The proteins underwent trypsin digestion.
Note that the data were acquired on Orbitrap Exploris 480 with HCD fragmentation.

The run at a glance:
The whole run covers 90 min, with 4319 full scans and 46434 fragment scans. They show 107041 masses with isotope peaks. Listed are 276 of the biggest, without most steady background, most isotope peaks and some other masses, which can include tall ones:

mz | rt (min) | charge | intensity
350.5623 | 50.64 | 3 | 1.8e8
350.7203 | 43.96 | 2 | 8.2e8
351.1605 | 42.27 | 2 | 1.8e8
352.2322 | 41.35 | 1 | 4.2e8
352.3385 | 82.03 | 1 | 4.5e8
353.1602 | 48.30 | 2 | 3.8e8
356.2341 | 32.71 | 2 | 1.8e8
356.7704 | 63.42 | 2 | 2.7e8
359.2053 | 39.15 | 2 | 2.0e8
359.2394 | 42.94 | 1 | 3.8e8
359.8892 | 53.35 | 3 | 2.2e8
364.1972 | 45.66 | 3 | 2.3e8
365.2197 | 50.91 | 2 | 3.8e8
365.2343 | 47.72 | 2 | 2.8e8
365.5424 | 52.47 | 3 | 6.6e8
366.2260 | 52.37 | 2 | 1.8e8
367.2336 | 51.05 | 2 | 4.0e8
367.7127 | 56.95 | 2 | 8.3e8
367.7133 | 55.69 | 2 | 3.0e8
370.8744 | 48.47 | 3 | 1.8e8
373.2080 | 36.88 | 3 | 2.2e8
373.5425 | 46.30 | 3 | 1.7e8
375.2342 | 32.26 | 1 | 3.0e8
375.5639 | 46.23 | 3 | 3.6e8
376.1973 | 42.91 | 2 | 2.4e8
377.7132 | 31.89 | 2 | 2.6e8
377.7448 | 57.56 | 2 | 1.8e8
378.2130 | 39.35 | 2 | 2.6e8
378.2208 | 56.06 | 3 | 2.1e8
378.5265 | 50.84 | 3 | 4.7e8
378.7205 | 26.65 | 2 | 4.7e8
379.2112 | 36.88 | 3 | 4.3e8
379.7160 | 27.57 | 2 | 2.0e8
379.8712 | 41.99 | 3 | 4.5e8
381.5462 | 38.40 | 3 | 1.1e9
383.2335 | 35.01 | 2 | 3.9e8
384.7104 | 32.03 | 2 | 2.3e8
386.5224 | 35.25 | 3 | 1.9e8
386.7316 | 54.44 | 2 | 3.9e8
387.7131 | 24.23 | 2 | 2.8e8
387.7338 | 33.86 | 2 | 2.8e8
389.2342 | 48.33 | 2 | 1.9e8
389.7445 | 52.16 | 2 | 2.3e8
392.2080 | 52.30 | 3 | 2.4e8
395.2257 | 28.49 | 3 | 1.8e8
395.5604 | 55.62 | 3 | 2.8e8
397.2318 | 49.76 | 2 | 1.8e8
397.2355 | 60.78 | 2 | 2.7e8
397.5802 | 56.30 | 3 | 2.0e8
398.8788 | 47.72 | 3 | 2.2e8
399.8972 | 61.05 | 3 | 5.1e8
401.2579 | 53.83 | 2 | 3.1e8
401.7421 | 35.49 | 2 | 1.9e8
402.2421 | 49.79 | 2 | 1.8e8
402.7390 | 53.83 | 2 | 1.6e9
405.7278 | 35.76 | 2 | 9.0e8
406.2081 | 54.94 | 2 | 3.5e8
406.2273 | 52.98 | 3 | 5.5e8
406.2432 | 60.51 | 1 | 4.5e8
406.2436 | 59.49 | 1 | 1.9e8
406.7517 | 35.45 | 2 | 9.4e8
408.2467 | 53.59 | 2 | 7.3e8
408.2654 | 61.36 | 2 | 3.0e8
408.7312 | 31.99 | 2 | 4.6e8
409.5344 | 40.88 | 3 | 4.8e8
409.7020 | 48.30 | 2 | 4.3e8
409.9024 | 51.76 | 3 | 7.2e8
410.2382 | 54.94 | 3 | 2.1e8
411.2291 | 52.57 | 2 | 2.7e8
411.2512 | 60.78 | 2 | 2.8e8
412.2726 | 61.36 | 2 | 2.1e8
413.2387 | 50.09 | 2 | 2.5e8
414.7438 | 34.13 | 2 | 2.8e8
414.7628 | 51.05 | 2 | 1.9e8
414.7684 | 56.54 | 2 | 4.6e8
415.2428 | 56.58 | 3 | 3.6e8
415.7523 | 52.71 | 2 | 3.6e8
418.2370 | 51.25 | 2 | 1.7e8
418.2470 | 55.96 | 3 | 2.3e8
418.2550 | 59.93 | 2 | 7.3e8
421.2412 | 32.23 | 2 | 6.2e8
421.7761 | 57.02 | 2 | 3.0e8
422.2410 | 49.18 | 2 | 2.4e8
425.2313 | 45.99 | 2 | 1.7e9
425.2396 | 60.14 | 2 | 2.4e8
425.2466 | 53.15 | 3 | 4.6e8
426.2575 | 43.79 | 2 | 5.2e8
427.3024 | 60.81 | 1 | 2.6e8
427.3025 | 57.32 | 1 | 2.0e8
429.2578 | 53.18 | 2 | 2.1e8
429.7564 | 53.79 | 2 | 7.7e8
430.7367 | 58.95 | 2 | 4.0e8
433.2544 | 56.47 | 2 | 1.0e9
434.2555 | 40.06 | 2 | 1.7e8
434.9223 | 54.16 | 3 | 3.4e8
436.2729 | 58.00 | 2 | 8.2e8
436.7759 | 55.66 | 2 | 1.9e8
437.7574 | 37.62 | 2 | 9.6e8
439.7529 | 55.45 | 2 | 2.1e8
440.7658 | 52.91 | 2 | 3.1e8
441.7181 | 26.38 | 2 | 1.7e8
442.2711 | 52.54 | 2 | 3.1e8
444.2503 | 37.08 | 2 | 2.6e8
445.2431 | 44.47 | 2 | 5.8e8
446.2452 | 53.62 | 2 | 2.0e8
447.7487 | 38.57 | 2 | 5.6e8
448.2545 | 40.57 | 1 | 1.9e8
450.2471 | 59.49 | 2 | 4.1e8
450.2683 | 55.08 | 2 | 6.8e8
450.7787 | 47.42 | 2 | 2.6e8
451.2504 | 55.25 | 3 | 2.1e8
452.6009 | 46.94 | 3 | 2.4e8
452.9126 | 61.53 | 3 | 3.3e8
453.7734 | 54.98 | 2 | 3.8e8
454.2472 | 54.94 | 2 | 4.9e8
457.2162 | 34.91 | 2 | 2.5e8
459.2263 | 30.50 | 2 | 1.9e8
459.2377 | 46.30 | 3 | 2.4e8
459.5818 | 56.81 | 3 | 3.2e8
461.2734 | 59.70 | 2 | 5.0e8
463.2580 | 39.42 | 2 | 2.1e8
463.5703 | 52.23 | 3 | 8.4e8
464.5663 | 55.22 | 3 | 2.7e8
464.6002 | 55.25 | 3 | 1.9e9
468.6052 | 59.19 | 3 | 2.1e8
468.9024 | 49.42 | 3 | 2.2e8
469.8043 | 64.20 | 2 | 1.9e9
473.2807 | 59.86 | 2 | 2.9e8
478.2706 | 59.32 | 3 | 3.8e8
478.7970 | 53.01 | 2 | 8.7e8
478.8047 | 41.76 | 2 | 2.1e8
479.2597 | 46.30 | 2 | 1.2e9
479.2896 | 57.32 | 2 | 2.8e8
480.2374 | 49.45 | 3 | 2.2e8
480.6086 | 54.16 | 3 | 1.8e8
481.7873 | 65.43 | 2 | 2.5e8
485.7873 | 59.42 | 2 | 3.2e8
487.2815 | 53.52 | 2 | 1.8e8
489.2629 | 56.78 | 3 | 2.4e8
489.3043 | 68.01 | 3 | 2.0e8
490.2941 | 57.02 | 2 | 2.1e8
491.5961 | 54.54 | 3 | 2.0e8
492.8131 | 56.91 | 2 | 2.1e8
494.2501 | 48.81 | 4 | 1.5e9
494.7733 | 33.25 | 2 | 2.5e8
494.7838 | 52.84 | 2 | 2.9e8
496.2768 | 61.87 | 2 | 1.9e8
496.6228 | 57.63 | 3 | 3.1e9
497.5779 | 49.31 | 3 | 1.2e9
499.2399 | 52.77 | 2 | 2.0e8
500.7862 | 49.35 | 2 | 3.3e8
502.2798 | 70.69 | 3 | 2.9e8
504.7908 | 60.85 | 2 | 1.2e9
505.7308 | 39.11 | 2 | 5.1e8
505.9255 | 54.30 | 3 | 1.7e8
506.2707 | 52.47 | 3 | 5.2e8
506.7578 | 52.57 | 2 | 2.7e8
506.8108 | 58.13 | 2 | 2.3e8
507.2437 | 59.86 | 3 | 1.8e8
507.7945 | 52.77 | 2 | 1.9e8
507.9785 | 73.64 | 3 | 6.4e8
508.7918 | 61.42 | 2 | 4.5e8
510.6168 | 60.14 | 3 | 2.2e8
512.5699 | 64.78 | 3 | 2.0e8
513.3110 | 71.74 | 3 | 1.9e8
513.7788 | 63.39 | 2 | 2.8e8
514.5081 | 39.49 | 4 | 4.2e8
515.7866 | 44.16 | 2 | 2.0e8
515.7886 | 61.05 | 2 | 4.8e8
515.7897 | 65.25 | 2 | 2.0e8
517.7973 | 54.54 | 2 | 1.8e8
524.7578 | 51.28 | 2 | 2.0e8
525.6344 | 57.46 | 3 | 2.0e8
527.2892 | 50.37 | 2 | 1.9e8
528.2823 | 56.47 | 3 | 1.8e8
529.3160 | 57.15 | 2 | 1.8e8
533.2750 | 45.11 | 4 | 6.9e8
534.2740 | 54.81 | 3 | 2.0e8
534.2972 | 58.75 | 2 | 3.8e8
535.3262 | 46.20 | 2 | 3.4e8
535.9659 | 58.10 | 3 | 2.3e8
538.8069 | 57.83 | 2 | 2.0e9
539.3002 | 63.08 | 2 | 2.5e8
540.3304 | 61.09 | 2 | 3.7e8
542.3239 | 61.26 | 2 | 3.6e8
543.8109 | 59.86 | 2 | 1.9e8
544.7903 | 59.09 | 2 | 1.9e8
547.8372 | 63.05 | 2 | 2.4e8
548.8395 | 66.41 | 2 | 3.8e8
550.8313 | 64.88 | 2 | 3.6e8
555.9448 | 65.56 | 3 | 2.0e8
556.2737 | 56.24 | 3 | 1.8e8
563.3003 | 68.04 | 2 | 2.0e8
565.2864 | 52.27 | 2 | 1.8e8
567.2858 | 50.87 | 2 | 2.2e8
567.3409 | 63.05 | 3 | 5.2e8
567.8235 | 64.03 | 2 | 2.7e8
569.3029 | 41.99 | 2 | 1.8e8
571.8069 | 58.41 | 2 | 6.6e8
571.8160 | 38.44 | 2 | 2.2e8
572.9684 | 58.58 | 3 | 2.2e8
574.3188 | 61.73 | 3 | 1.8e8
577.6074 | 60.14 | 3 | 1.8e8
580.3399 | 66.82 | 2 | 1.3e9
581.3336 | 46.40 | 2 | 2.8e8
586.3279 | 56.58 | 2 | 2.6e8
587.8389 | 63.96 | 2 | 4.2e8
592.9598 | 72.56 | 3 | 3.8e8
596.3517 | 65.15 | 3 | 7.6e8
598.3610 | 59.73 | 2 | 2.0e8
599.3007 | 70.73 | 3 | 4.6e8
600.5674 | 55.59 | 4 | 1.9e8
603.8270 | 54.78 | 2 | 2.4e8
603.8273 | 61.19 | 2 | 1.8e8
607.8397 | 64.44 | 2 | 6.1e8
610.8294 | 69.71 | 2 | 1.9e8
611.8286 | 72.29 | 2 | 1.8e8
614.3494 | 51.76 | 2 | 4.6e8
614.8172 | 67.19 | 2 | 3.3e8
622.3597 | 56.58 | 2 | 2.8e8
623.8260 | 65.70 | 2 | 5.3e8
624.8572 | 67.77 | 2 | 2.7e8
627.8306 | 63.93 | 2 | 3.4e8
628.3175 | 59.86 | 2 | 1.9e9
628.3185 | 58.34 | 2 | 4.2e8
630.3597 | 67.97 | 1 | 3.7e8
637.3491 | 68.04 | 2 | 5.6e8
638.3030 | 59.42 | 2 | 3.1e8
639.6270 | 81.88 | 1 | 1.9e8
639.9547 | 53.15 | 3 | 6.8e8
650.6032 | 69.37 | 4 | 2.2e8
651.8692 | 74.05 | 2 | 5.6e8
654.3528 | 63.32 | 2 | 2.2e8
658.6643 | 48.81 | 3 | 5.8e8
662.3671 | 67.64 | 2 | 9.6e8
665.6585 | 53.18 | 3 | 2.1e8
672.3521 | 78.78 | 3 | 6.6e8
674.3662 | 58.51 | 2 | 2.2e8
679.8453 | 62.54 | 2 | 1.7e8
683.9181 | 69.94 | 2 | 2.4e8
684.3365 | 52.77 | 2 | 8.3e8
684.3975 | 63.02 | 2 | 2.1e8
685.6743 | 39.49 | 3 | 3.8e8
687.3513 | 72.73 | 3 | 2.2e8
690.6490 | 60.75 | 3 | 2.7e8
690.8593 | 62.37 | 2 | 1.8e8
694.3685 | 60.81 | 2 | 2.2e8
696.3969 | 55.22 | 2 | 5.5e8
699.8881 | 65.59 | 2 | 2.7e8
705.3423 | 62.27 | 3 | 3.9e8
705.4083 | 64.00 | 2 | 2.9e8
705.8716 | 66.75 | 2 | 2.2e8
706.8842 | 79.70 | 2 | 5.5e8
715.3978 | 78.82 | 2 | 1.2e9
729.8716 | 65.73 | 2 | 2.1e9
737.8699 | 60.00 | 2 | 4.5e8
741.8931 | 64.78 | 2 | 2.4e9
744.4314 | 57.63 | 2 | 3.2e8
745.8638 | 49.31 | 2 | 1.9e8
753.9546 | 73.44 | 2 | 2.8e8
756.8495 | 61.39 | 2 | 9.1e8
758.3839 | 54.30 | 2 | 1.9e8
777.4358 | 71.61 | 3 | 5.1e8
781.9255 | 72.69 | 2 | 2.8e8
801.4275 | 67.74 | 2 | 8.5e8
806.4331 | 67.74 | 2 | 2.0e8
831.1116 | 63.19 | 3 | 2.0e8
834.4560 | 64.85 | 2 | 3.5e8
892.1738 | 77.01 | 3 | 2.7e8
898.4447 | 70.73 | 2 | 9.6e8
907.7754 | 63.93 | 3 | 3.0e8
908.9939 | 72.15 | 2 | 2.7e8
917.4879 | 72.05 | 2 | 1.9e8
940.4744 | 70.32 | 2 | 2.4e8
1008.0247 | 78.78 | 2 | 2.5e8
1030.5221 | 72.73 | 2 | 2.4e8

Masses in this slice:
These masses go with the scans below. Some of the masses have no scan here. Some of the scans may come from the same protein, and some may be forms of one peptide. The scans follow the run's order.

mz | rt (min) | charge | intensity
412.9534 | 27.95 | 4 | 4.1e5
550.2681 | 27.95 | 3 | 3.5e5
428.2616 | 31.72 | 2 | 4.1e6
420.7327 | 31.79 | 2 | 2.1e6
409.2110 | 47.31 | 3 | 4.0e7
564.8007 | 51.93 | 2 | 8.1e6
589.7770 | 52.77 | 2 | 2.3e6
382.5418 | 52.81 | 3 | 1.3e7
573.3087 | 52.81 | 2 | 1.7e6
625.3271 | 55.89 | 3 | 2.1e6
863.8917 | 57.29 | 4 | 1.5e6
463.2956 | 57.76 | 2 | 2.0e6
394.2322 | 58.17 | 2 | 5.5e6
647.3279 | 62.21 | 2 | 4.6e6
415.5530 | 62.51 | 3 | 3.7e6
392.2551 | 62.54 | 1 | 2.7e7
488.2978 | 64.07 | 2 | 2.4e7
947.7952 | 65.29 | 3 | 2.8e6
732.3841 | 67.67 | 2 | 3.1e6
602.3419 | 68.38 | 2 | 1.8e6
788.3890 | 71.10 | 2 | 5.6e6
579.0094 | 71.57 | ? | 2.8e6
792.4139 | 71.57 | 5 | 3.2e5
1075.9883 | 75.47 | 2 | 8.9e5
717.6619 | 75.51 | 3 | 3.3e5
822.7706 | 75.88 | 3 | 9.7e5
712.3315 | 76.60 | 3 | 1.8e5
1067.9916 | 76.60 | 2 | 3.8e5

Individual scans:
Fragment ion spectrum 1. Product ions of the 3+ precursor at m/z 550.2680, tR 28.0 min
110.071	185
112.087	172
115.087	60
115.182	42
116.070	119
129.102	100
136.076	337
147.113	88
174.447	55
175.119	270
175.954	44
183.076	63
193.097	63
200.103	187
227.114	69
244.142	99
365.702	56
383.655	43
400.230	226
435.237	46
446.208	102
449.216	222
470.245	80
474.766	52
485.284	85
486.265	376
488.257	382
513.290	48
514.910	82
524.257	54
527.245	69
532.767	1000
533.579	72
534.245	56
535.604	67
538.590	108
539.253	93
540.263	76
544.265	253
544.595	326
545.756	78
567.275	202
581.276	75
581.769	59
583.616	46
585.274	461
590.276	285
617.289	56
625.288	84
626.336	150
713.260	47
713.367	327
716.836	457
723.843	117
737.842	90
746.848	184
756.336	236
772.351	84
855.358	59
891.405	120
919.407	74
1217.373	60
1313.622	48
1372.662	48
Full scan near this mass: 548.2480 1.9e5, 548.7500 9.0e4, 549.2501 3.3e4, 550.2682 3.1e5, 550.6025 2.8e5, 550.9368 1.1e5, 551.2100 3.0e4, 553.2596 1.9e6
ID: AQNRN(+0.98)GGGYSSRPQR
Confidence: high
Fragment matches: Imm-R-NH3 (112.087), Imm-Y (136.076), y1 (175.119), b2-NH3 (183.076), b2 (200.103), b4-NH3++ (227.114), SR internal (244.142), y6++ (365.702), y3 (400.230), b4 (470.245), y10-NH3++ (524.257), y10++ (532.767), precursor-H2O+++ (544.265), precursor-NH3+++ (544.595), y11-H2O++ (581.276), y11-NH3++ (581.769), b5 (585.274), y11++ (590.276), b12++ (625.288), y5-NH3 (626.336), y6-NH3 (713.367), y13-NH3++ (716.836), b14++ (737.842), b8 (756.336), a9 (891.405), b9 (919.407)

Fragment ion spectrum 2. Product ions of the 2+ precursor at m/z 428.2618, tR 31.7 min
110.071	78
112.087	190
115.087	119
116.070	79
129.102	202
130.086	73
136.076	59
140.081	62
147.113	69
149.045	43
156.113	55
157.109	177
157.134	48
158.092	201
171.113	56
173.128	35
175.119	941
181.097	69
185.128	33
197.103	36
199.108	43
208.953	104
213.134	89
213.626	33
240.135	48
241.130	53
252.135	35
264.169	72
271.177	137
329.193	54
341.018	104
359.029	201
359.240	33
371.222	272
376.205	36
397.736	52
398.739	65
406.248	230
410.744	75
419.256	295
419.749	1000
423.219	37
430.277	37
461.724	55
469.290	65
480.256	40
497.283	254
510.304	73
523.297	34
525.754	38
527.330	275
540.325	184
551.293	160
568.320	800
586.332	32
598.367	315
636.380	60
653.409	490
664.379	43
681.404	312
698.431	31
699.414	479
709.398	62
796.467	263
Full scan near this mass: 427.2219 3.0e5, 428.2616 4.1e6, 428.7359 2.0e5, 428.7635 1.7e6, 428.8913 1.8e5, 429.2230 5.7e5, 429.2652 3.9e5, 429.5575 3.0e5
ID: RTAPAAIR
Confidence: high
Fragment matches: Imm-R-NH3 (112.087), y1-H2O (157.109), AI-CO internal (157.134), y1-NH3 (158.092), y1 (175.119), AI internal (185.128), b4++ (213.626), APA internal (240.135), b2-NH3 (241.130), y5++ (264.169), y2-NH3 (271.177), b3 (329.193), y3 (359.240), precursor-H2O++ (419.256), precursor-NH3++ (419.749), y4 (430.277), a5 (469.290), b5-NH3 (480.256), b5 (497.283), y5-NH3 (510.304), y5 (527.330), a6 (540.325), b6-NH3 (551.293), b6 (568.320), y6 (598.367), a7 (653.409), b7-NH3 (664.379), b7 (681.404), y7 (699.414)

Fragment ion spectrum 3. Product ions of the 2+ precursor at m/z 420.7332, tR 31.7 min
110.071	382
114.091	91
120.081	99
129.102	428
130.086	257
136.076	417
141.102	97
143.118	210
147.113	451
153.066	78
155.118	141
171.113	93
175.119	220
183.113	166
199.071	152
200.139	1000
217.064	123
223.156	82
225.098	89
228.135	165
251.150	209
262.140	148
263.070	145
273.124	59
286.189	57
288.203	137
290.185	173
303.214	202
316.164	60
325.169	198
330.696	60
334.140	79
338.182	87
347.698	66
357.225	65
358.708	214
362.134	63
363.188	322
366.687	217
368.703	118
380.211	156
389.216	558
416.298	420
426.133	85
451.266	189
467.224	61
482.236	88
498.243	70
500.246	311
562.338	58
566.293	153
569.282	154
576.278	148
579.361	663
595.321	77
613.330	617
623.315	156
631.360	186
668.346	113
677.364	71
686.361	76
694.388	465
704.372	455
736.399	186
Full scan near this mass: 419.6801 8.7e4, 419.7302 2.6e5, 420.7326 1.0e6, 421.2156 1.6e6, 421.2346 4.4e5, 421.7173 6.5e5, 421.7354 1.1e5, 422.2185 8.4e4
ID: NILHSEK
Confidence: high
Fragment matches: Imm-H (110.071), y1-H2O (129.102), y1-NH3 (130.086), y1 (147.113), a2 (200.139), b2 (228.135), LHS internal (338.182), y3 (363.188), ILHS internal (451.266), LHSE internal (467.224), y4-H2O (482.236), y4 (500.246), y5-H2O (595.321), y5 (613.330)

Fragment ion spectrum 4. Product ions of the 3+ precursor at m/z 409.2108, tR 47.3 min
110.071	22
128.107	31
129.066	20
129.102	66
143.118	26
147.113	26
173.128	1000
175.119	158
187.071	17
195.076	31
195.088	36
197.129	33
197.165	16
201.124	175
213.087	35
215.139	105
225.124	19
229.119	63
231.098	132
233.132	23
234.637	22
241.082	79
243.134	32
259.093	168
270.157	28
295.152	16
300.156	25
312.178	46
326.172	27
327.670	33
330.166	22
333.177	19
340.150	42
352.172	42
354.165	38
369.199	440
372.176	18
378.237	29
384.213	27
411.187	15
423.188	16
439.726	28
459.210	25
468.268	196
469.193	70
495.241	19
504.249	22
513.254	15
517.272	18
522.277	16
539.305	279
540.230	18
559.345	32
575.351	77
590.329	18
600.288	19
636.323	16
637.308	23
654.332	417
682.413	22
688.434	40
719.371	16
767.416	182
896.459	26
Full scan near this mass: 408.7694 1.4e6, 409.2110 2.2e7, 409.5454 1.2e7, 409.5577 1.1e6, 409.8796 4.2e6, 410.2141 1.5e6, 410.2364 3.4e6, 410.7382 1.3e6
ID: SELELHAAEAR
Confidence: very low
Lower-ranked matches: SELEHLAAEAR (very low)
Fragment matches, taking the likeliest candidate: Imm-H (110.071), y1 (175.119), y6++ (327.670), b3 (330.166), ELE-H2O internal (354.165), ELE internal (372.176), y7++ (384.213), y8-H2O++ (439.726), b4 (459.210), y5 (517.272), y6-H2O (636.323), y6-NH3 (637.308), y6 (654.332), y7 (767.416), y8 (896.459)

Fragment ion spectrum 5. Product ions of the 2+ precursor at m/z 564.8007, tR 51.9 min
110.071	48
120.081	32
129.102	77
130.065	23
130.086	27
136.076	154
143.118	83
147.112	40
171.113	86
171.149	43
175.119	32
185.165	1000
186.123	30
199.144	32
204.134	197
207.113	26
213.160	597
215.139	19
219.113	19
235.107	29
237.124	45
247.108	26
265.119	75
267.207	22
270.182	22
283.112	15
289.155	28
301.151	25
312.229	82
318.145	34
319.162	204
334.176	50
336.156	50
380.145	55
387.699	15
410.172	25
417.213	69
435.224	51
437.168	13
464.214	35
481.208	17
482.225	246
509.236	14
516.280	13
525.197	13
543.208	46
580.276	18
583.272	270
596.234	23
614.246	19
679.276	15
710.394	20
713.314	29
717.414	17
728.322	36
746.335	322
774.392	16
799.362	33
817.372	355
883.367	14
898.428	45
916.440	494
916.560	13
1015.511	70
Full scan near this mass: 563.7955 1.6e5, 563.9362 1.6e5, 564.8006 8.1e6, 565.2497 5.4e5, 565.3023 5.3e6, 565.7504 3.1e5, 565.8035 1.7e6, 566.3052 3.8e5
ID: IVVAYTYDGK
Confidence: high
Fragment matches: y1-H2O (129.102), y1-NH3 (130.086), Imm-Y (136.076), VA-CO internal (143.118), y1 (147.112), VA internal (171.113), VV-CO internal (171.149), a2 (185.165), y2-H2O (186.123), VV internal (199.144), y2 (204.134), AY-CO internal (207.113), b2 (213.160), AY internal (235.107), YT-CO internal (237.124), YT-H2O internal (247.108), YT internal (265.119), VVA internal (270.182), y3-H2O (301.151), b3 (312.229), AYT-H2O internal (318.145), y3 (319.162), VAY internal (334.176), AYT internal (336.156), TYD internal (380.145), VAYT internal (435.224), TYDG internal (437.168), y4-H2O (464.214), y4 (482.225), YTYD internal (543.208), y5 (583.272), y6-H2O (728.322), y6 (746.335), y7-H2O (799.362), y7 (817.372), y8-H2O (898.428), y8 (916.440), y9 (1015.511)

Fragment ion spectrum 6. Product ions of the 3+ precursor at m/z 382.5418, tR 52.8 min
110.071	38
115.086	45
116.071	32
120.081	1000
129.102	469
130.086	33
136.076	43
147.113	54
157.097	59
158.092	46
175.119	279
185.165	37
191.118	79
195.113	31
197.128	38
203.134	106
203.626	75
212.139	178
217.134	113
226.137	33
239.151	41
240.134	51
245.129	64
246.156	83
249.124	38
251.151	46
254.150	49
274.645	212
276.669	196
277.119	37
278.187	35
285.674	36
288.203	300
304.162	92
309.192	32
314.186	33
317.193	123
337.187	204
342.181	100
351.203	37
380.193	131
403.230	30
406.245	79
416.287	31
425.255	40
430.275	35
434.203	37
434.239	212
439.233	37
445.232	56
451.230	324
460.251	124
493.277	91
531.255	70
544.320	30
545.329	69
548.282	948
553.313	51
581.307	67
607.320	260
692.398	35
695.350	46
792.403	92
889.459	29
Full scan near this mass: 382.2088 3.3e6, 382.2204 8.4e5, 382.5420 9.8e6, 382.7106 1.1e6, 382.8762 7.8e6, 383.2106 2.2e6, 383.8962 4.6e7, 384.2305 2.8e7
ID: QKPNAFGVER
Confidence: high
Fragment matches: b2-H2O++ (120.081), y1-NH3 (158.092), y1 (175.119), b2-H2O (239.151), b2-NH3 (240.134), y2 (304.162), b3-NH3 (337.187), y3 (403.230), y8++ (445.232), b4-NH3 (451.230), y4 (460.251), y5 (607.320), y7 (792.403), y8 (889.459)

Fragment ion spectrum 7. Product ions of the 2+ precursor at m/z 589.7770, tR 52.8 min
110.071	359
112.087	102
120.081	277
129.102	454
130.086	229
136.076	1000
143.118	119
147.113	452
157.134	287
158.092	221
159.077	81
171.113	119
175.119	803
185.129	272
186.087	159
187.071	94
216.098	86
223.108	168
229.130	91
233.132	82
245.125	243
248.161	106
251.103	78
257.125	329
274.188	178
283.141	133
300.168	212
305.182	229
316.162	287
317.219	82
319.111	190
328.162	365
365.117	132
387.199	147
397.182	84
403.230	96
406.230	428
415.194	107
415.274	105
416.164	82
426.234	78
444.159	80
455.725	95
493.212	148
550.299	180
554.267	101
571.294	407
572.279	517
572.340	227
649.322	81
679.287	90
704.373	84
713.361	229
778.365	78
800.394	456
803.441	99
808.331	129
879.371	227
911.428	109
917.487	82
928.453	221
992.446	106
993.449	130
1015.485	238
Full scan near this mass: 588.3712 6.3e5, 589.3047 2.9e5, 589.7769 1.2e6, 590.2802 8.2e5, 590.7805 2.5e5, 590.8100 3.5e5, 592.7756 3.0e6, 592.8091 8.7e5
ID: YSQSYFEVR
Confidence: high
Fragment matches: Imm-R-NH3 (112.087), Imm-F (120.081), Imm-Y (136.076), y1-NH3 (158.092), y1 (175.119), a2 (223.108), b2 (251.103), y2 (274.188), y3 (403.230), y7-H2O++ (455.725), y4 (550.299), y5 (713.361), y6 (800.394), y7-NH3 (911.428), y7 (928.453), y8 (1015.485)

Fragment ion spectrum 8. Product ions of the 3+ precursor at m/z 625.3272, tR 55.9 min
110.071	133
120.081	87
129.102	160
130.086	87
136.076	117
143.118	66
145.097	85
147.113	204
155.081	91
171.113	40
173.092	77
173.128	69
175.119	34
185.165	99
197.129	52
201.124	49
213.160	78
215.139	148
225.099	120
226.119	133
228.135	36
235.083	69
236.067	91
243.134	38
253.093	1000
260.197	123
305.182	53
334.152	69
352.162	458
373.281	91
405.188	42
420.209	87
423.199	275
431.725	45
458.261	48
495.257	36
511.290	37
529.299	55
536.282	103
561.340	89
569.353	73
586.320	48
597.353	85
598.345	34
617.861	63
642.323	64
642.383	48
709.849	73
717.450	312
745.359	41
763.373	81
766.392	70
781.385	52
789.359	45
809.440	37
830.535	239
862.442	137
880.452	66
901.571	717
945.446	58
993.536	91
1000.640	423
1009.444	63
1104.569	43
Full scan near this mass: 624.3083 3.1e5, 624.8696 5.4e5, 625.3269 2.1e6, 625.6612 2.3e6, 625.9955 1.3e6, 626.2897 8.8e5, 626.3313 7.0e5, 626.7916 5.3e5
ID: ATAVLNAEGTHYLLN(+0.98)GTK
Confidence: fairly high
Fragment matches: Imm-H (110.071), y1-H2O (129.102), y1-NH3 (130.086), Imm-Y (136.076), a2 (145.097), y1 (147.113), b2-H2O (155.081), b2 (173.092), b3-H2O (226.119), y3 (305.182), y4 (420.209), y13++ (709.849), y14++ (766.392), y7 (809.440), y10 (1104.569)

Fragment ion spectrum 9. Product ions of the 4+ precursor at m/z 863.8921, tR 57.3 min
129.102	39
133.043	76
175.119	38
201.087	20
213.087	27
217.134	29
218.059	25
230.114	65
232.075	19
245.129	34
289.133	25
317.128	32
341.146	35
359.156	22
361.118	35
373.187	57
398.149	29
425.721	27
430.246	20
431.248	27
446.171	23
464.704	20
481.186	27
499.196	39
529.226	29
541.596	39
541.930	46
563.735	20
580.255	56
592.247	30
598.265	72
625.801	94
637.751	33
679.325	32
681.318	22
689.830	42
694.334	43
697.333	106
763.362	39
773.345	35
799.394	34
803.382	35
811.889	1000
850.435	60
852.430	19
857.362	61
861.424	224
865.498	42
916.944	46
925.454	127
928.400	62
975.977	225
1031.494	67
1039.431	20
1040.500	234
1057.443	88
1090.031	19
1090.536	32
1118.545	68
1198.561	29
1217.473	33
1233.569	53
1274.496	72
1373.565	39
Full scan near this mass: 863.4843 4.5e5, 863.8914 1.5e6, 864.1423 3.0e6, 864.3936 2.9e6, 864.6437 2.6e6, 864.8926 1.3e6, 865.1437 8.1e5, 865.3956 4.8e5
ID: EMHTVVC(+57.02)AEC(+57.02)GVETQVPFQPTSDRPVYC(+57.02)R
Confidence: high
Fragment matches: Imm-C(cam) (133.043), y1 (175.119), AE internal (201.087), PF-CO internal (217.134), C(+57.02)G internal (218.059), TQ internal (230.114), C(+57.02)A internal (232.075), PF internal (245.129), C(+57.02)GV internal (317.128), ETQ-H2O internal (341.146), ETQ internal (359.156), C(+57.02)AE internal (361.118), PFQ internal (373.187), b3 (398.149), y6++ (425.721), EC(+57.02)GV internal (446.171), b8++ (464.704), b4-H2O (481.186), b4 (499.196), b9++ (529.226), y13+++ (541.596), y13+++ iso1 (541.930), b5-H2O (580.255), b5 (598.265), y10++ (625.801), b11++ (637.751), b6-H2O (679.325), y11-NH3++ (681.318), y11++ (689.830), y5 (694.334), b6 (697.333), y12++ (763.362), y13-NH3++ (803.382), y13++ (811.889), y6 (850.435), b7 (857.362), y14++ (861.424), y15-NH3++ (916.944), y15++ (925.454), b8 (928.400), y16++ (975.977), y17-H2O++ (1031.494), b9-H2O (1039.431), y17++ (1040.500), b9 (1057.443), y18++ (1090.031), y18++ iso1 (1090.536), y19++ (1118.545), y20++ (1198.561), b10 (1217.473), y10-NH3 (1233.569), b11 (1274.496), b12 (1373.565)

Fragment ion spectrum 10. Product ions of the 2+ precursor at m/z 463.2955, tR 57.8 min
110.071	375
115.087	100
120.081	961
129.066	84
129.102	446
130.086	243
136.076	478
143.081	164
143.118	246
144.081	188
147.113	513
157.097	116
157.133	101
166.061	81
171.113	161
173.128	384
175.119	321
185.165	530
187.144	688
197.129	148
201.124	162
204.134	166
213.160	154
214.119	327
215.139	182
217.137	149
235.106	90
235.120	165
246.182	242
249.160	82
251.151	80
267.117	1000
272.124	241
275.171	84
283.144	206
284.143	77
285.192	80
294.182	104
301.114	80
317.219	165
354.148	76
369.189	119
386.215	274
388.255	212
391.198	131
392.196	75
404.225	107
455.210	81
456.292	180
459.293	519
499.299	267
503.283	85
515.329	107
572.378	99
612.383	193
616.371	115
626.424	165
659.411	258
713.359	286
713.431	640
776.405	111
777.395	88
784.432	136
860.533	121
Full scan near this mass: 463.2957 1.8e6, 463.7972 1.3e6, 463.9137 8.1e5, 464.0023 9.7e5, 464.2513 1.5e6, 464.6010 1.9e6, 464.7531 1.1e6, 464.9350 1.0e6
ID: VLTLLPNR
Confidence: high
Fragment matches: y1 (175.119), a2 (185.165), b2 (213.160), y3-NH3 (369.189), y3 (386.215), y4 (499.299), y5 (612.383), y6 (713.431)

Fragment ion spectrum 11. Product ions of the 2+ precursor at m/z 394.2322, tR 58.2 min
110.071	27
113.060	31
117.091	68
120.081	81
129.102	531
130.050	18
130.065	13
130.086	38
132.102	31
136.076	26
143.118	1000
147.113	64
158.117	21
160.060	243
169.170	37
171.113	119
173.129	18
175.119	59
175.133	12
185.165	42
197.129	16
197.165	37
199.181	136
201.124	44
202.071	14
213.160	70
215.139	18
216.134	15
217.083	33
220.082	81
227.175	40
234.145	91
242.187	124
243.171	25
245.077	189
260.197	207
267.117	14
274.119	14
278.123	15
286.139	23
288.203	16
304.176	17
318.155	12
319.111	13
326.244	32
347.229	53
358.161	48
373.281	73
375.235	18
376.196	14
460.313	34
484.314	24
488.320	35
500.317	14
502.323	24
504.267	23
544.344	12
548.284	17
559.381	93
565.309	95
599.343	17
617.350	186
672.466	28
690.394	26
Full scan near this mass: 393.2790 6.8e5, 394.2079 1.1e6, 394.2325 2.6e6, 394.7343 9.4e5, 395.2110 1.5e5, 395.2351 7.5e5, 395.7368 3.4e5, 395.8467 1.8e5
ID: LGDELLK
Confidence: low
Lower-ranked matches: IGDEILK (low)
Protein: Rne/Rng family ribonuclease (GQ588_12860, A0A857DKJ4)
Fragment matches, taking the likeliest candidate: y1-H2O (129.102), y1-NH3 (130.086), a2 (143.118), y1 (147.113), b2 (171.113), y2-H2O (242.187), y2-NH3 (243.171), y2 (260.197), b3 (286.139), DEL internal (358.161), y3 (373.281), y4-H2O (484.314), y4 (502.323), y5-H2O (599.343), y5 (617.350)

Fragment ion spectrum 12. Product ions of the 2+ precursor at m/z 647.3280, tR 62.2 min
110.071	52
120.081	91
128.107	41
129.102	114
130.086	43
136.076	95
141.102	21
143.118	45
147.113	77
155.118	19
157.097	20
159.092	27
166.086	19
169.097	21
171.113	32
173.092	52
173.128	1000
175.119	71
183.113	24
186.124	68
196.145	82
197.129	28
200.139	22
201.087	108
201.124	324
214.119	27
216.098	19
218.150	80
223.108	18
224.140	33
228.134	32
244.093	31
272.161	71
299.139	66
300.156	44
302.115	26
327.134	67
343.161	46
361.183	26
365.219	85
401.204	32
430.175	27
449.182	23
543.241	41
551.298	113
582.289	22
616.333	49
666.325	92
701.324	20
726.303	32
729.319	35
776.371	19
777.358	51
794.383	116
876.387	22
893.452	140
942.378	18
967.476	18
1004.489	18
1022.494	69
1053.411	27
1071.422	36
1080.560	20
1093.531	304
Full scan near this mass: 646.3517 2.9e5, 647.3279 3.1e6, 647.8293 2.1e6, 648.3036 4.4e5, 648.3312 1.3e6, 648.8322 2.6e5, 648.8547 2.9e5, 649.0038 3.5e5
ID: TVAEVQDWFAK
Confidence: high
Fragment matches: Imm-F (120.081), y1-H2O (129.102), y1-NH3 (130.086), VA-CO internal (143.118), y1 (147.113), Imm-W (159.092), VA internal (171.113), AE-CO internal (173.092), a2 (173.128), b2-H2O (183.113), y2-H2O (200.139), AE internal (201.087), b2 (201.124), QD-CO internal (216.098), y2 (218.150), VQ internal (228.134), QD internal (244.093), b3 (272.161), VAE internal (300.156), DW internal (302.115), VQD internal (343.161), y3 (365.219), b4 (401.204), QDW internal (430.175), DWF internal (449.182), y4 (551.298), y5 (666.325), y6-H2O (776.371), y6-NH3 (777.358), y6 (794.383), y7 (893.452), y8-H2O (1004.489), y8 (1022.494), y9 (1093.531)

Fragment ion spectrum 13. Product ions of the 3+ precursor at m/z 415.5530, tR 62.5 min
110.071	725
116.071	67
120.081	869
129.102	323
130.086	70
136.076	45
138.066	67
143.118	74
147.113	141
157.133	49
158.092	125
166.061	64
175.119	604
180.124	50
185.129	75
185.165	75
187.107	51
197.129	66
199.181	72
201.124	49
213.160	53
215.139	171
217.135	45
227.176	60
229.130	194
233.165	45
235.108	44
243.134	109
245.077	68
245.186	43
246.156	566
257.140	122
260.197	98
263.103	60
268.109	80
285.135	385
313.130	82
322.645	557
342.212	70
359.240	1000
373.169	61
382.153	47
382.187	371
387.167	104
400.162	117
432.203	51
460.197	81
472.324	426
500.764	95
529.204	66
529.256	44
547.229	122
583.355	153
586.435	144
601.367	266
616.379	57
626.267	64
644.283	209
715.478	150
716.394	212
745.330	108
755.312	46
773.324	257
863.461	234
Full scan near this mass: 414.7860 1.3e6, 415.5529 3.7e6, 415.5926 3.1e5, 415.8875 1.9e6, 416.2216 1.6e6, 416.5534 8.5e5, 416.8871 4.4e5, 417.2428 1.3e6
ID: PFHFDELLAR
Confidence: fairly high
Fragment matches: Imm-H (110.071), Imm-F (120.081), LA-CO internal (157.133), y1-NH3 (158.092), y1 (175.119), y3++ (180.124), LA internal (185.129), LL-CO internal (199.181), EL-CO internal (215.139), a2 (217.135), LL internal (227.176), y2-NH3 (229.130), FD-CO internal (235.108), EL internal (243.134), DE internal (245.077), y2 (246.156), FH-CO internal (257.140), FD internal (263.103), FH internal (285.135), b5++ (322.645), y3-NH3 (342.212), y3 (359.240), b3 (382.187), b6++ (387.167), HFD internal (400.162), FHF internal (432.203), y4 (472.324), y8++ (500.764), HFDE internal (529.204), b4 (529.256), FHFD internal (547.229), y5-H2O (583.355), y5 (601.367), b5-H2O (626.267), b5 (644.283), y6 (716.394), a6 (745.330), b6-H2O (755.312), b6 (773.324), y7 (863.461)

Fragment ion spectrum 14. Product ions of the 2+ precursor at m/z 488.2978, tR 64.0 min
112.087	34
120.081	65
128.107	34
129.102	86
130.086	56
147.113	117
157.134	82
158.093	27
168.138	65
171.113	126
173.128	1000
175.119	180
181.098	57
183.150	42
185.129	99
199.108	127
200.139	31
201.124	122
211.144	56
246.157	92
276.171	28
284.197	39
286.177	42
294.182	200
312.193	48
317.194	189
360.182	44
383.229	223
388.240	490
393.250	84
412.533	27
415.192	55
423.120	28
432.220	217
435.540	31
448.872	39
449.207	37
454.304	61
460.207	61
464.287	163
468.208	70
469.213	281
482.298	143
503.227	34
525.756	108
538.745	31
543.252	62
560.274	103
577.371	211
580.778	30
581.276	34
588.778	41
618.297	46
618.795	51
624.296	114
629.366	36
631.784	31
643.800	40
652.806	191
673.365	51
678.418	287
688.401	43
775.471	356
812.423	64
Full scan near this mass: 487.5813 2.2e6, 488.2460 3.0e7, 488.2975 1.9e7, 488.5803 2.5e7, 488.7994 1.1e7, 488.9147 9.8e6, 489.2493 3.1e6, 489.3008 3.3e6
ID: SIPTLAVFK
Confidence: high
Fragment matches: Imm-F (120.081), y1-H2O (129.102), y1-NH3 (130.086), y1 (147.113), LA-CO internal (157.134), AV internal (171.113), a2 (173.128), PT-H2O internal (181.098), IP-CO internal (183.150), LA internal (185.129), PT internal (199.108), b2 (201.124), IP internal (211.144), y2-H2O (276.171), LAV internal (284.197), TLA internal (286.177), y2 (294.182), IPT internal (312.193), PTLA internal (383.229), y7++ (388.240), y3 (393.250), y4 (464.287), PTLAV internal (482.298), y5 (577.371), PTLAVF internal (629.366), y6 (678.418), y7 (775.471)

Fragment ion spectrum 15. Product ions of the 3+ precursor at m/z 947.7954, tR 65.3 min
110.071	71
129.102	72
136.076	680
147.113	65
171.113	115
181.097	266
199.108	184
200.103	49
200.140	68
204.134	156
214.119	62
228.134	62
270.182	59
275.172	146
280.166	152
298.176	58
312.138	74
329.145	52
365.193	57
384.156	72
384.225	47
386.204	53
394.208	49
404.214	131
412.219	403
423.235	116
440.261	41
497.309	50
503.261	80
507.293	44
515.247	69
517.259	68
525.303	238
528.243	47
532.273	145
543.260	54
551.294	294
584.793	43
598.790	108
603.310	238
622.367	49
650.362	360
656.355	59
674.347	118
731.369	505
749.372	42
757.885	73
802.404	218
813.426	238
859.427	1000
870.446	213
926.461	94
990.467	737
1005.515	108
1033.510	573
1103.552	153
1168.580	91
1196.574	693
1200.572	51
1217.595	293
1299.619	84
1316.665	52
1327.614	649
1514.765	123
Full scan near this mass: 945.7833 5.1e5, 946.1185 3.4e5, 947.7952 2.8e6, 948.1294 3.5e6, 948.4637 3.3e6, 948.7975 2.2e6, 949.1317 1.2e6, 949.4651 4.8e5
ID: SVVHQVYGYYMPTVNLMGAGAAQEAGK
Confidence: high
Fragment matches: Imm-H (110.071), y1-H2O (129.102), Imm-Y (136.076), y1 (147.113), PT-CO internal (171.113), PT-H2O internal (181.097), PT internal (199.108), AQ internal (200.103), QV-CO internal (200.140), y2 (204.134), VN internal (214.119), QV internal (228.134), y3 (275.172), PTV-H2O internal (280.166), PTV internal (298.176), AQE internal (329.145), VHQ internal (365.193), YGY internal (384.156), y4-H2O (386.204), y4 (404.214), PTVN internal (412.219), b4 (423.235), y5-NH3 (515.247), b9++ (517.259), PTVNL internal (525.303), y5 (532.273), b5 (551.294), b10++ (598.790), y6 (603.310), a6 (622.367), b6 (650.362), y7 (674.347), y8 (731.369), y16-NH3++ (749.372), y16++ (757.885), y9 (802.404), b7 (813.426), y10 (859.427), b8 (870.446), b16++ (926.461), y11 (990.467), a9 (1005.515), b9 (1033.510), y12 (1103.552), a10 (1168.580), b10 (1196.574), y13-NH3 (1200.572), y13 (1217.595), a11 (1299.619), y14 (1316.665), b11 (1327.614), y16 (1514.765)

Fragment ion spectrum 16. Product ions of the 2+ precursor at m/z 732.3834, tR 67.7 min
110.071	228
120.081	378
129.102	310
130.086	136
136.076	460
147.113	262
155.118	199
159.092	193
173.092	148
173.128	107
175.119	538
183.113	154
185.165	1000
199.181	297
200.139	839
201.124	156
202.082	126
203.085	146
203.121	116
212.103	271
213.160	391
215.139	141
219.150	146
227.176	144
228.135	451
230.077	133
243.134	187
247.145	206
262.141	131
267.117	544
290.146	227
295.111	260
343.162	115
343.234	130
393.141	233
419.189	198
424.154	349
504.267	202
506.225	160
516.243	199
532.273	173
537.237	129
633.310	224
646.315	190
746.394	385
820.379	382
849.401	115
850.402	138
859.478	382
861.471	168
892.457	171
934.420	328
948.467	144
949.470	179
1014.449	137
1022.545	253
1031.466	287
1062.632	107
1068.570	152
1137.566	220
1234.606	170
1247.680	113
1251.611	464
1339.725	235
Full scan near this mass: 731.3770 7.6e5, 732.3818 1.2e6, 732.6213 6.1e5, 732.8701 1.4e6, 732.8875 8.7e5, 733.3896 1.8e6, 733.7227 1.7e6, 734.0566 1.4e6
ID: VLNDYLLEELDK
Confidence: high
Fragment matches: y1-H2O (129.102), y1-NH3 (130.086), Imm-Y (136.076), y1 (147.113), a2 (185.165), b2 (213.160), y2 (262.141), LND internal (343.162), NDY internal (393.141), y4 (504.267), LNDY internal (506.225), y5 (633.310), y6 (746.394), y7 (859.478), y8 (1022.545), y9 (1137.566), y10 (1251.611)
Probable second peptide in the scan: MYELLAEHKPMIVLDIPNSSNLEDR/4 at m/z 732.62, with y1 (175.119), y2 (290.146), b2 (295.111), y3 (419.189), b3 (424.154), y4 (532.273), b4 (537.237), y5 (646.315), y7 (820.379), b7 (850.402), y8 (934.420)

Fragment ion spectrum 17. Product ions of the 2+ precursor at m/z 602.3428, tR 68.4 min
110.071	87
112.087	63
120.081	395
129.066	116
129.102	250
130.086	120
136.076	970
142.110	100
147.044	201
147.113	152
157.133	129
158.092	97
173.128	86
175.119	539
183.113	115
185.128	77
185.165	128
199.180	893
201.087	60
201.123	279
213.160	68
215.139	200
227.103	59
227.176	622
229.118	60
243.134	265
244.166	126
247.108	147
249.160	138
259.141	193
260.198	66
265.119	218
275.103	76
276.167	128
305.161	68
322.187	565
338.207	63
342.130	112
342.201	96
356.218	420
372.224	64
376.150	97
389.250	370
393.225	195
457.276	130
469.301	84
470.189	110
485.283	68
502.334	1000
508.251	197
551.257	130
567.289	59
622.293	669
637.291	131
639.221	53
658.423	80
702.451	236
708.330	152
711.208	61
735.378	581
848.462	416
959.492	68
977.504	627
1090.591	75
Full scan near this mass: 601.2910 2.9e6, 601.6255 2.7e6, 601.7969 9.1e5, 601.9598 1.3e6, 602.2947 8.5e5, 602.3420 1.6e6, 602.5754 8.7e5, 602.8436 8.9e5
ID: LLELIANDFR
Confidence: high
Fragment matches: Imm-R-NH3 (112.087), Imm-F (120.081), IA-CO internal (157.133), y1-NH3 (158.092), y1 (175.119), IA internal (185.128), a2 (199.180), LE-CO internal (215.139), b2 (227.176), LE internal (243.134), y2-NH3 (305.161), y2 (322.187), b3-H2O (338.207), b3 (356.218), b4 (469.301), y4 (551.257), y5 (622.293), y6 (735.378), y7 (848.462), y8-H2O (959.492), y8 (977.504), y9 (1090.591)

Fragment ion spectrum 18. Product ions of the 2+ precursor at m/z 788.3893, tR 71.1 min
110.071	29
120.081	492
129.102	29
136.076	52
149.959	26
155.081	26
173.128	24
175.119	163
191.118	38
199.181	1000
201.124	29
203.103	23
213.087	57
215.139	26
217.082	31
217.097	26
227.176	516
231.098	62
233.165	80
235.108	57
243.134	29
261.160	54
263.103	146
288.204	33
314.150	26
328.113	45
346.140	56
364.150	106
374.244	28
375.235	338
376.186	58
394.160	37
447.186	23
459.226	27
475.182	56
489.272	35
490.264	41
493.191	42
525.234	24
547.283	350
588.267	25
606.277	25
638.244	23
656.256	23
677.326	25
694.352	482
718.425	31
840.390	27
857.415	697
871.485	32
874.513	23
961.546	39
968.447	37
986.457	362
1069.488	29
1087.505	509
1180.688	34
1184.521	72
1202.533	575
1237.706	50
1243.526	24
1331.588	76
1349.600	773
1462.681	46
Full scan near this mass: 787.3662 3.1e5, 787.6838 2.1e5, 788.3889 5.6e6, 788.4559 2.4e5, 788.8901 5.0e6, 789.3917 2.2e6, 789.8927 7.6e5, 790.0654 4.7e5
ID: LLFN(+0.98)TEYFGDSLR
Confidence: high
Fragment matches: Imm-F (120.081), Imm-Y (136.076), SL-CO internal (173.128), y1 (175.119), a2 (199.181), SL internal (201.124), TE-CO internal (203.103), TE-H2O internal (213.087), N(+0.98)T internal (217.082), b2 (227.176), TE internal (231.098), LF-CO internal (233.165), FN(+0.98)-CO internal (235.108), LF internal (261.160), FN(+0.98) internal (263.103), y2 (288.204), FN(+0.98)T-H2O internal (346.140), FN(+0.98)T internal (364.150), b3 (374.244), y3 (375.235), LFN(+0.98) internal (376.186), TEY internal (394.160), b4 (489.272), y4 (490.264), FN(+0.98)TE internal (493.191), y5 (547.283), y6-NH3 (677.326), y6 (694.352), y7-NH3 (840.390), y7 (857.415), y8-H2O (968.447), y8 (986.457), b9-NH3 (1069.488), y9 (1087.505), b10-NH3 (1184.521), y10 (1202.533), y11-H2O (1331.588), y11 (1349.600), y12 (1462.681)

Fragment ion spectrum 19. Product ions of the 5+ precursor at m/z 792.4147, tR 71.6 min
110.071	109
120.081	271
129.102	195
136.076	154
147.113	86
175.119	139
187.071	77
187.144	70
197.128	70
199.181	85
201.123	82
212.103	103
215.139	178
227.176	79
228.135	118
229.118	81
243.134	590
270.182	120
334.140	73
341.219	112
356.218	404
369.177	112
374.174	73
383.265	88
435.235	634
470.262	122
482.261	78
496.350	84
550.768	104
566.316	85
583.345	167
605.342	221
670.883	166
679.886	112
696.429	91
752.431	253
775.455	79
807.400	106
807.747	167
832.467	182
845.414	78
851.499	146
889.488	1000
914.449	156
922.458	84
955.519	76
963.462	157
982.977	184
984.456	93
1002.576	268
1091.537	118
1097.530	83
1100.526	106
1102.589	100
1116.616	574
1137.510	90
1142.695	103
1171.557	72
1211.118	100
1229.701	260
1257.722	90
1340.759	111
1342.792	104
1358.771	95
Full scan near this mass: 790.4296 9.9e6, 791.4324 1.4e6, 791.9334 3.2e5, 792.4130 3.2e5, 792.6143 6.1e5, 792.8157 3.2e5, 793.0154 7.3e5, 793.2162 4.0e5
ID: DAIKPNLVQTLENTPVFIHGGPFANIAHGC(+57.02)NSVVATR
Confidence: fairly high
Fragment matches: Imm-H (110.071), Imm-F (120.081), y1 (175.119), b2 (187.071), GGP internal (212.103), VVA internal (270.182), LVQ internal (341.219), y10++ (550.768), b7 (752.431), y23+++ (807.747), b8 (851.499), y18++ (914.449), y26+++ (922.458), y9 (963.462), y19++ (982.977), y10 (1100.526), y11 (1171.557), y23++ (1211.118)

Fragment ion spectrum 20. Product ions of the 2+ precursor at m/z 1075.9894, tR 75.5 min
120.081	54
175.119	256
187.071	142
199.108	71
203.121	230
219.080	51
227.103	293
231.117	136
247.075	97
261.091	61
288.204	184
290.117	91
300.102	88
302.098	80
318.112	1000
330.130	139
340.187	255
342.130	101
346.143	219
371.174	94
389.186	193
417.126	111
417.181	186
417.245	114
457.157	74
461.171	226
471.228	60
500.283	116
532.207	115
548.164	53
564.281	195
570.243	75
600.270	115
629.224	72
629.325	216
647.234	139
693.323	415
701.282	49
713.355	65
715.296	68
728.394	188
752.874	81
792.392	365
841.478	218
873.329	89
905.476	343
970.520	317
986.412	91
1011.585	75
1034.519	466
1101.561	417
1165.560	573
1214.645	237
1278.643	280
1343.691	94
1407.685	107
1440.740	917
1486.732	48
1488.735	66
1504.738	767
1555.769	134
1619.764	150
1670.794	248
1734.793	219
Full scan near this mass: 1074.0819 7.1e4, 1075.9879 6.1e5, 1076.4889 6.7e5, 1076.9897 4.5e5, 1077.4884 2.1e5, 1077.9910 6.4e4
ID: ADMVDDPELMELVEM(+15.99)EIR
Confidence: high
Fragment matches: y1 (175.119), b2 (187.071), PE-CO internal (199.108), MV-CO internal (203.121), DM-CO internal (219.080), PE internal (227.103), MV internal (231.117), DM internal (247.075), ME internal (261.091), y2 (288.204), a3 (290.117), b3-H2O (300.102), b3 (318.112), VDD internal (330.130), PEL internal (340.187), DPE internal (342.130), DMV internal (346.143), a4 (389.186), b4 (417.181), y3 (417.245), DDPE internal (457.157), DMVD internal (461.171), PELM internal (471.228), y4-CH4SO (500.283), b5 (532.207), y4 (564.281), PELME internal (600.270), b6-H2O (629.224), y5-CH4SO (629.325), b6 (647.234), y5 (693.323), PELMEL internal (713.355), y6-CH4SO (728.394), y12++ (752.874), y6 (792.392), y7-CH4SO (841.478), b8 (873.329), y7 (905.476), y8-CH4SO (970.520), b9 (986.412), y8 (1034.519), y9-CH4SO (1101.561), y9 (1165.560), y10-CH4SO (1214.645), y10 (1278.643), y11-CH4SO (1343.691), y11 (1407.685), y12-CH4SO (1440.740), y12-H2O (1486.732), y12 (1504.738), y13-CH4SO (1555.769), y13 (1619.764), y14-CH4SO (1670.794), y14 (1734.793)

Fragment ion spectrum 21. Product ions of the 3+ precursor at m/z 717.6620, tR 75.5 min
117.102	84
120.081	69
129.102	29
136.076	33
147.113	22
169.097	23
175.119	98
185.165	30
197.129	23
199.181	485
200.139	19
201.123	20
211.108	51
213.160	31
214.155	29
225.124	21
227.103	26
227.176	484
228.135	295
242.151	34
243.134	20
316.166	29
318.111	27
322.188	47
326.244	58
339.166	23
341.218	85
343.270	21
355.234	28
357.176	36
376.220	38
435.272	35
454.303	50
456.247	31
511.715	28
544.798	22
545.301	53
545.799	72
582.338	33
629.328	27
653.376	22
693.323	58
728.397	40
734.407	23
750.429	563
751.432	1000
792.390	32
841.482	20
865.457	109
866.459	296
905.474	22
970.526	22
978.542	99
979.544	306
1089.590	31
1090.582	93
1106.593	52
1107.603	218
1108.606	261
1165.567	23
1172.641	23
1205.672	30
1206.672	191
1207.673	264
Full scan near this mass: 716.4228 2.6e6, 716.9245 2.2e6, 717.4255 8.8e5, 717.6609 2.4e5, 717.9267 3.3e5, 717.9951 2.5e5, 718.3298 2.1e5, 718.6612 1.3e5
Same neutral mass as scan 20, at another charge and at about the same time. Recurring here: that scan's b3, y1, y5, y6, y7 and y9.
ID: ADMVDDPELMELVEM(+15.99)EIR
Confidence: fairly high
Fragment matches: y1 (175.119), b3 (318.111), y5-CH4SO (629.328), y5 (693.323), y6-CH4SO (728.397), y6 (792.390), y7-CH4SO (841.482), y7 (905.474), y8-CH4SO (970.526), y9 (1165.567)
Probable second peptide in the scan: LIVQLDPAFIFR/2 at m/z 716.42, with b2 (227.176), y2 (322.188), b3 (326.244), y3 (435.272), b4 (454.303), y4 (582.338), y5 (653.376), y6 (750.429), y7 (865.457), y8 (978.542), y9 (1106.593), y10 (1205.672)

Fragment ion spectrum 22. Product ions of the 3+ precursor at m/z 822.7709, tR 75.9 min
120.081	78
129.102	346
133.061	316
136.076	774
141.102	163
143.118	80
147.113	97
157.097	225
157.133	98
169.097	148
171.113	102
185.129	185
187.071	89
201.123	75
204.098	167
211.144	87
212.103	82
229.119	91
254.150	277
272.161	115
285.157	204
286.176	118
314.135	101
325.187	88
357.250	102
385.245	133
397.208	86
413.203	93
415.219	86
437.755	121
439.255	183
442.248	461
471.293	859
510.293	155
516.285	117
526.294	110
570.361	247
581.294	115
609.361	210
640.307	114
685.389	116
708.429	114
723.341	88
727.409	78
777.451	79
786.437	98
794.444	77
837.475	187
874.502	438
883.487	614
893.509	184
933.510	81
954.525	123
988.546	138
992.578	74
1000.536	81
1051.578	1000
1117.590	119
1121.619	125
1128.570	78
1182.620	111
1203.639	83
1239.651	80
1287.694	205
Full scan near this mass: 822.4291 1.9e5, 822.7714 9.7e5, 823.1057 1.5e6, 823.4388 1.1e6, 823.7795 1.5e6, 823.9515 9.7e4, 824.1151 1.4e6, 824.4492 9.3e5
ID: GVQPLLDAVVEYMPAPTDVPNIK
Confidence: high
Fragment matches: a2 (129.102), Imm-Y (136.076), PA-CO internal (141.102), AV-CO internal (143.118), y1 (147.113), b2 (157.097), PA internal (169.097), AV internal (171.113), DA internal (187.071), LD-CO internal (201.123), PL internal (211.144), PN internal (212.103), LD internal (229.119), b3 (285.157), PTD internal (314.135), VQP internal (325.187), PTDV internal (413.203), PLLD internal (439.255), y8++ (442.248), y4 (471.293), PLLDA internal (510.293), y10++ (526.294), y5 (570.361), PAPTDV internal (581.294), PLLDAV internal (609.361), y6 (685.389), y7 (786.437), b8 (794.444), y8 (883.487), b9 (893.509), y9 (954.525), b10 (992.578), y10 (1051.578), b11 (1121.619), y11 (1182.620)

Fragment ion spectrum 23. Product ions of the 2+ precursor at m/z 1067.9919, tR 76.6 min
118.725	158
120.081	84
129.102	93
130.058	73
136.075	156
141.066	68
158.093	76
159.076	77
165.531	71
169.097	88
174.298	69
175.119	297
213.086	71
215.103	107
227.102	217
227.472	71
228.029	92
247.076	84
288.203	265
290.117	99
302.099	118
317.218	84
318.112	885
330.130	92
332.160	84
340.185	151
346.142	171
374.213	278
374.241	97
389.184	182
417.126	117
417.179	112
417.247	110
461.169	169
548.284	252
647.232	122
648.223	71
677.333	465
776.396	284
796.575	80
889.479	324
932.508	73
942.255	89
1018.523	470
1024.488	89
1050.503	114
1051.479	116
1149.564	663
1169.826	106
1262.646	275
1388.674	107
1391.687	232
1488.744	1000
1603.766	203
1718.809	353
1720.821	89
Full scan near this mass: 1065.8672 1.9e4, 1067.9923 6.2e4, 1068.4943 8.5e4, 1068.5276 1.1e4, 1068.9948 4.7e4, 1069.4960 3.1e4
Against scan 21, this peptide measures about 15.99 Da lighter. The peaks in common include scan 21's b3 and y1. Moved by the same mass: scan 21's y5 to 677.333, y6 to 776.396, y7 to 889.479, y9 to 1149.564.
ID: ADMVDDPELMELVEMEIR
Confidence: high
Fragment matches: y1-NH3 (158.093), a2 (159.076), y1 (175.119), DP internal (213.086), VD internal (215.103), PE internal (227.102), DM internal (247.076), y2 (288.203), a3 (290.117), b3 (318.112), VDD internal (330.130), PEL internal (340.185), DMV internal (346.142), a4 (389.184), b4 (417.179), y3 (417.247), DMVD internal (461.169), y4 (548.284), b6 (647.232), y5 (677.333), y6 (776.396), y7 (889.479), y8 (1018.523), y9 (1149.564), y10 (1262.646), y11 (1391.687), y12 (1488.744), y13 (1603.766), y14 (1718.809)

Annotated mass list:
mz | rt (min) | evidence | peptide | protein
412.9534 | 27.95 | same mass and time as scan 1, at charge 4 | AQNRN(+0.98)GGGYSSRPQR | -
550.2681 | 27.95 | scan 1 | AQNRN(+0.98)GGGYSSRPQR | -
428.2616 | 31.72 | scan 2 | RTAPAAIR | -
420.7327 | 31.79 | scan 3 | NILHSEK | -
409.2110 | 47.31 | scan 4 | SELELHAAEAR (only a guess) | -
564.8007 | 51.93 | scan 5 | IVVAYTYDGK | -
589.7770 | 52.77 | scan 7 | YSQSYFEVR | -
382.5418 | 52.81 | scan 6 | QKPNAFGVER | -
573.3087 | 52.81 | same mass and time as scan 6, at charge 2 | QKPNAFGVER | -
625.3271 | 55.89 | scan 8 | ATAVLNAEGTHYLLN(+0.98)GTK | -
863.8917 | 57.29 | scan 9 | EMHTVVC(+57.02)AEC(+57.02)GVETQVPFQPTSDRPVYC(+57.02)R | -
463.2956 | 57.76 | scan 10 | VLTLLPNR | -
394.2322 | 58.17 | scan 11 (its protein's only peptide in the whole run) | LGDELLK (I or L uncertain) | Rne/Rng family ribonuclease (A0A857DKJ4) (rests on one peptide)
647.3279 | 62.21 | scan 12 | TVAEVQDWFAK | -
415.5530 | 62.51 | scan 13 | PFHFDELLAR | -
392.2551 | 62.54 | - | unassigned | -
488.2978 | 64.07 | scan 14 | SIPTLAVFK | -
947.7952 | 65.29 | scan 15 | SVVHQVYGYYMPTVNLMGAGAAQEAGK | -
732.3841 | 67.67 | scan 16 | VLNDYLLEELDK | -
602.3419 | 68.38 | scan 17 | LLELIANDFR | -
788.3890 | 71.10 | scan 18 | LLFN(+0.98)TEYFGDSLR | -
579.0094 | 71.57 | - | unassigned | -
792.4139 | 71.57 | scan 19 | DAIKPNLVQTLENTPVFIHGGPFANIAHGC(+57.02)NSVVATR | -
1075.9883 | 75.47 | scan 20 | ADMVDDPELMELVEM(+15.99)EIR | -
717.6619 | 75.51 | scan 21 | ADMVDDPELMELVEM(+15.99)EIR | -
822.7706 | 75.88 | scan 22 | GVQPLLDAVVEYMPAPTDVPNIK | -
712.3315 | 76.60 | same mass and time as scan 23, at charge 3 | ADMVDDPELMELVEMEIR | -
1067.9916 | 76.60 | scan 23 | ADMVDDPELMELVEMEIR | -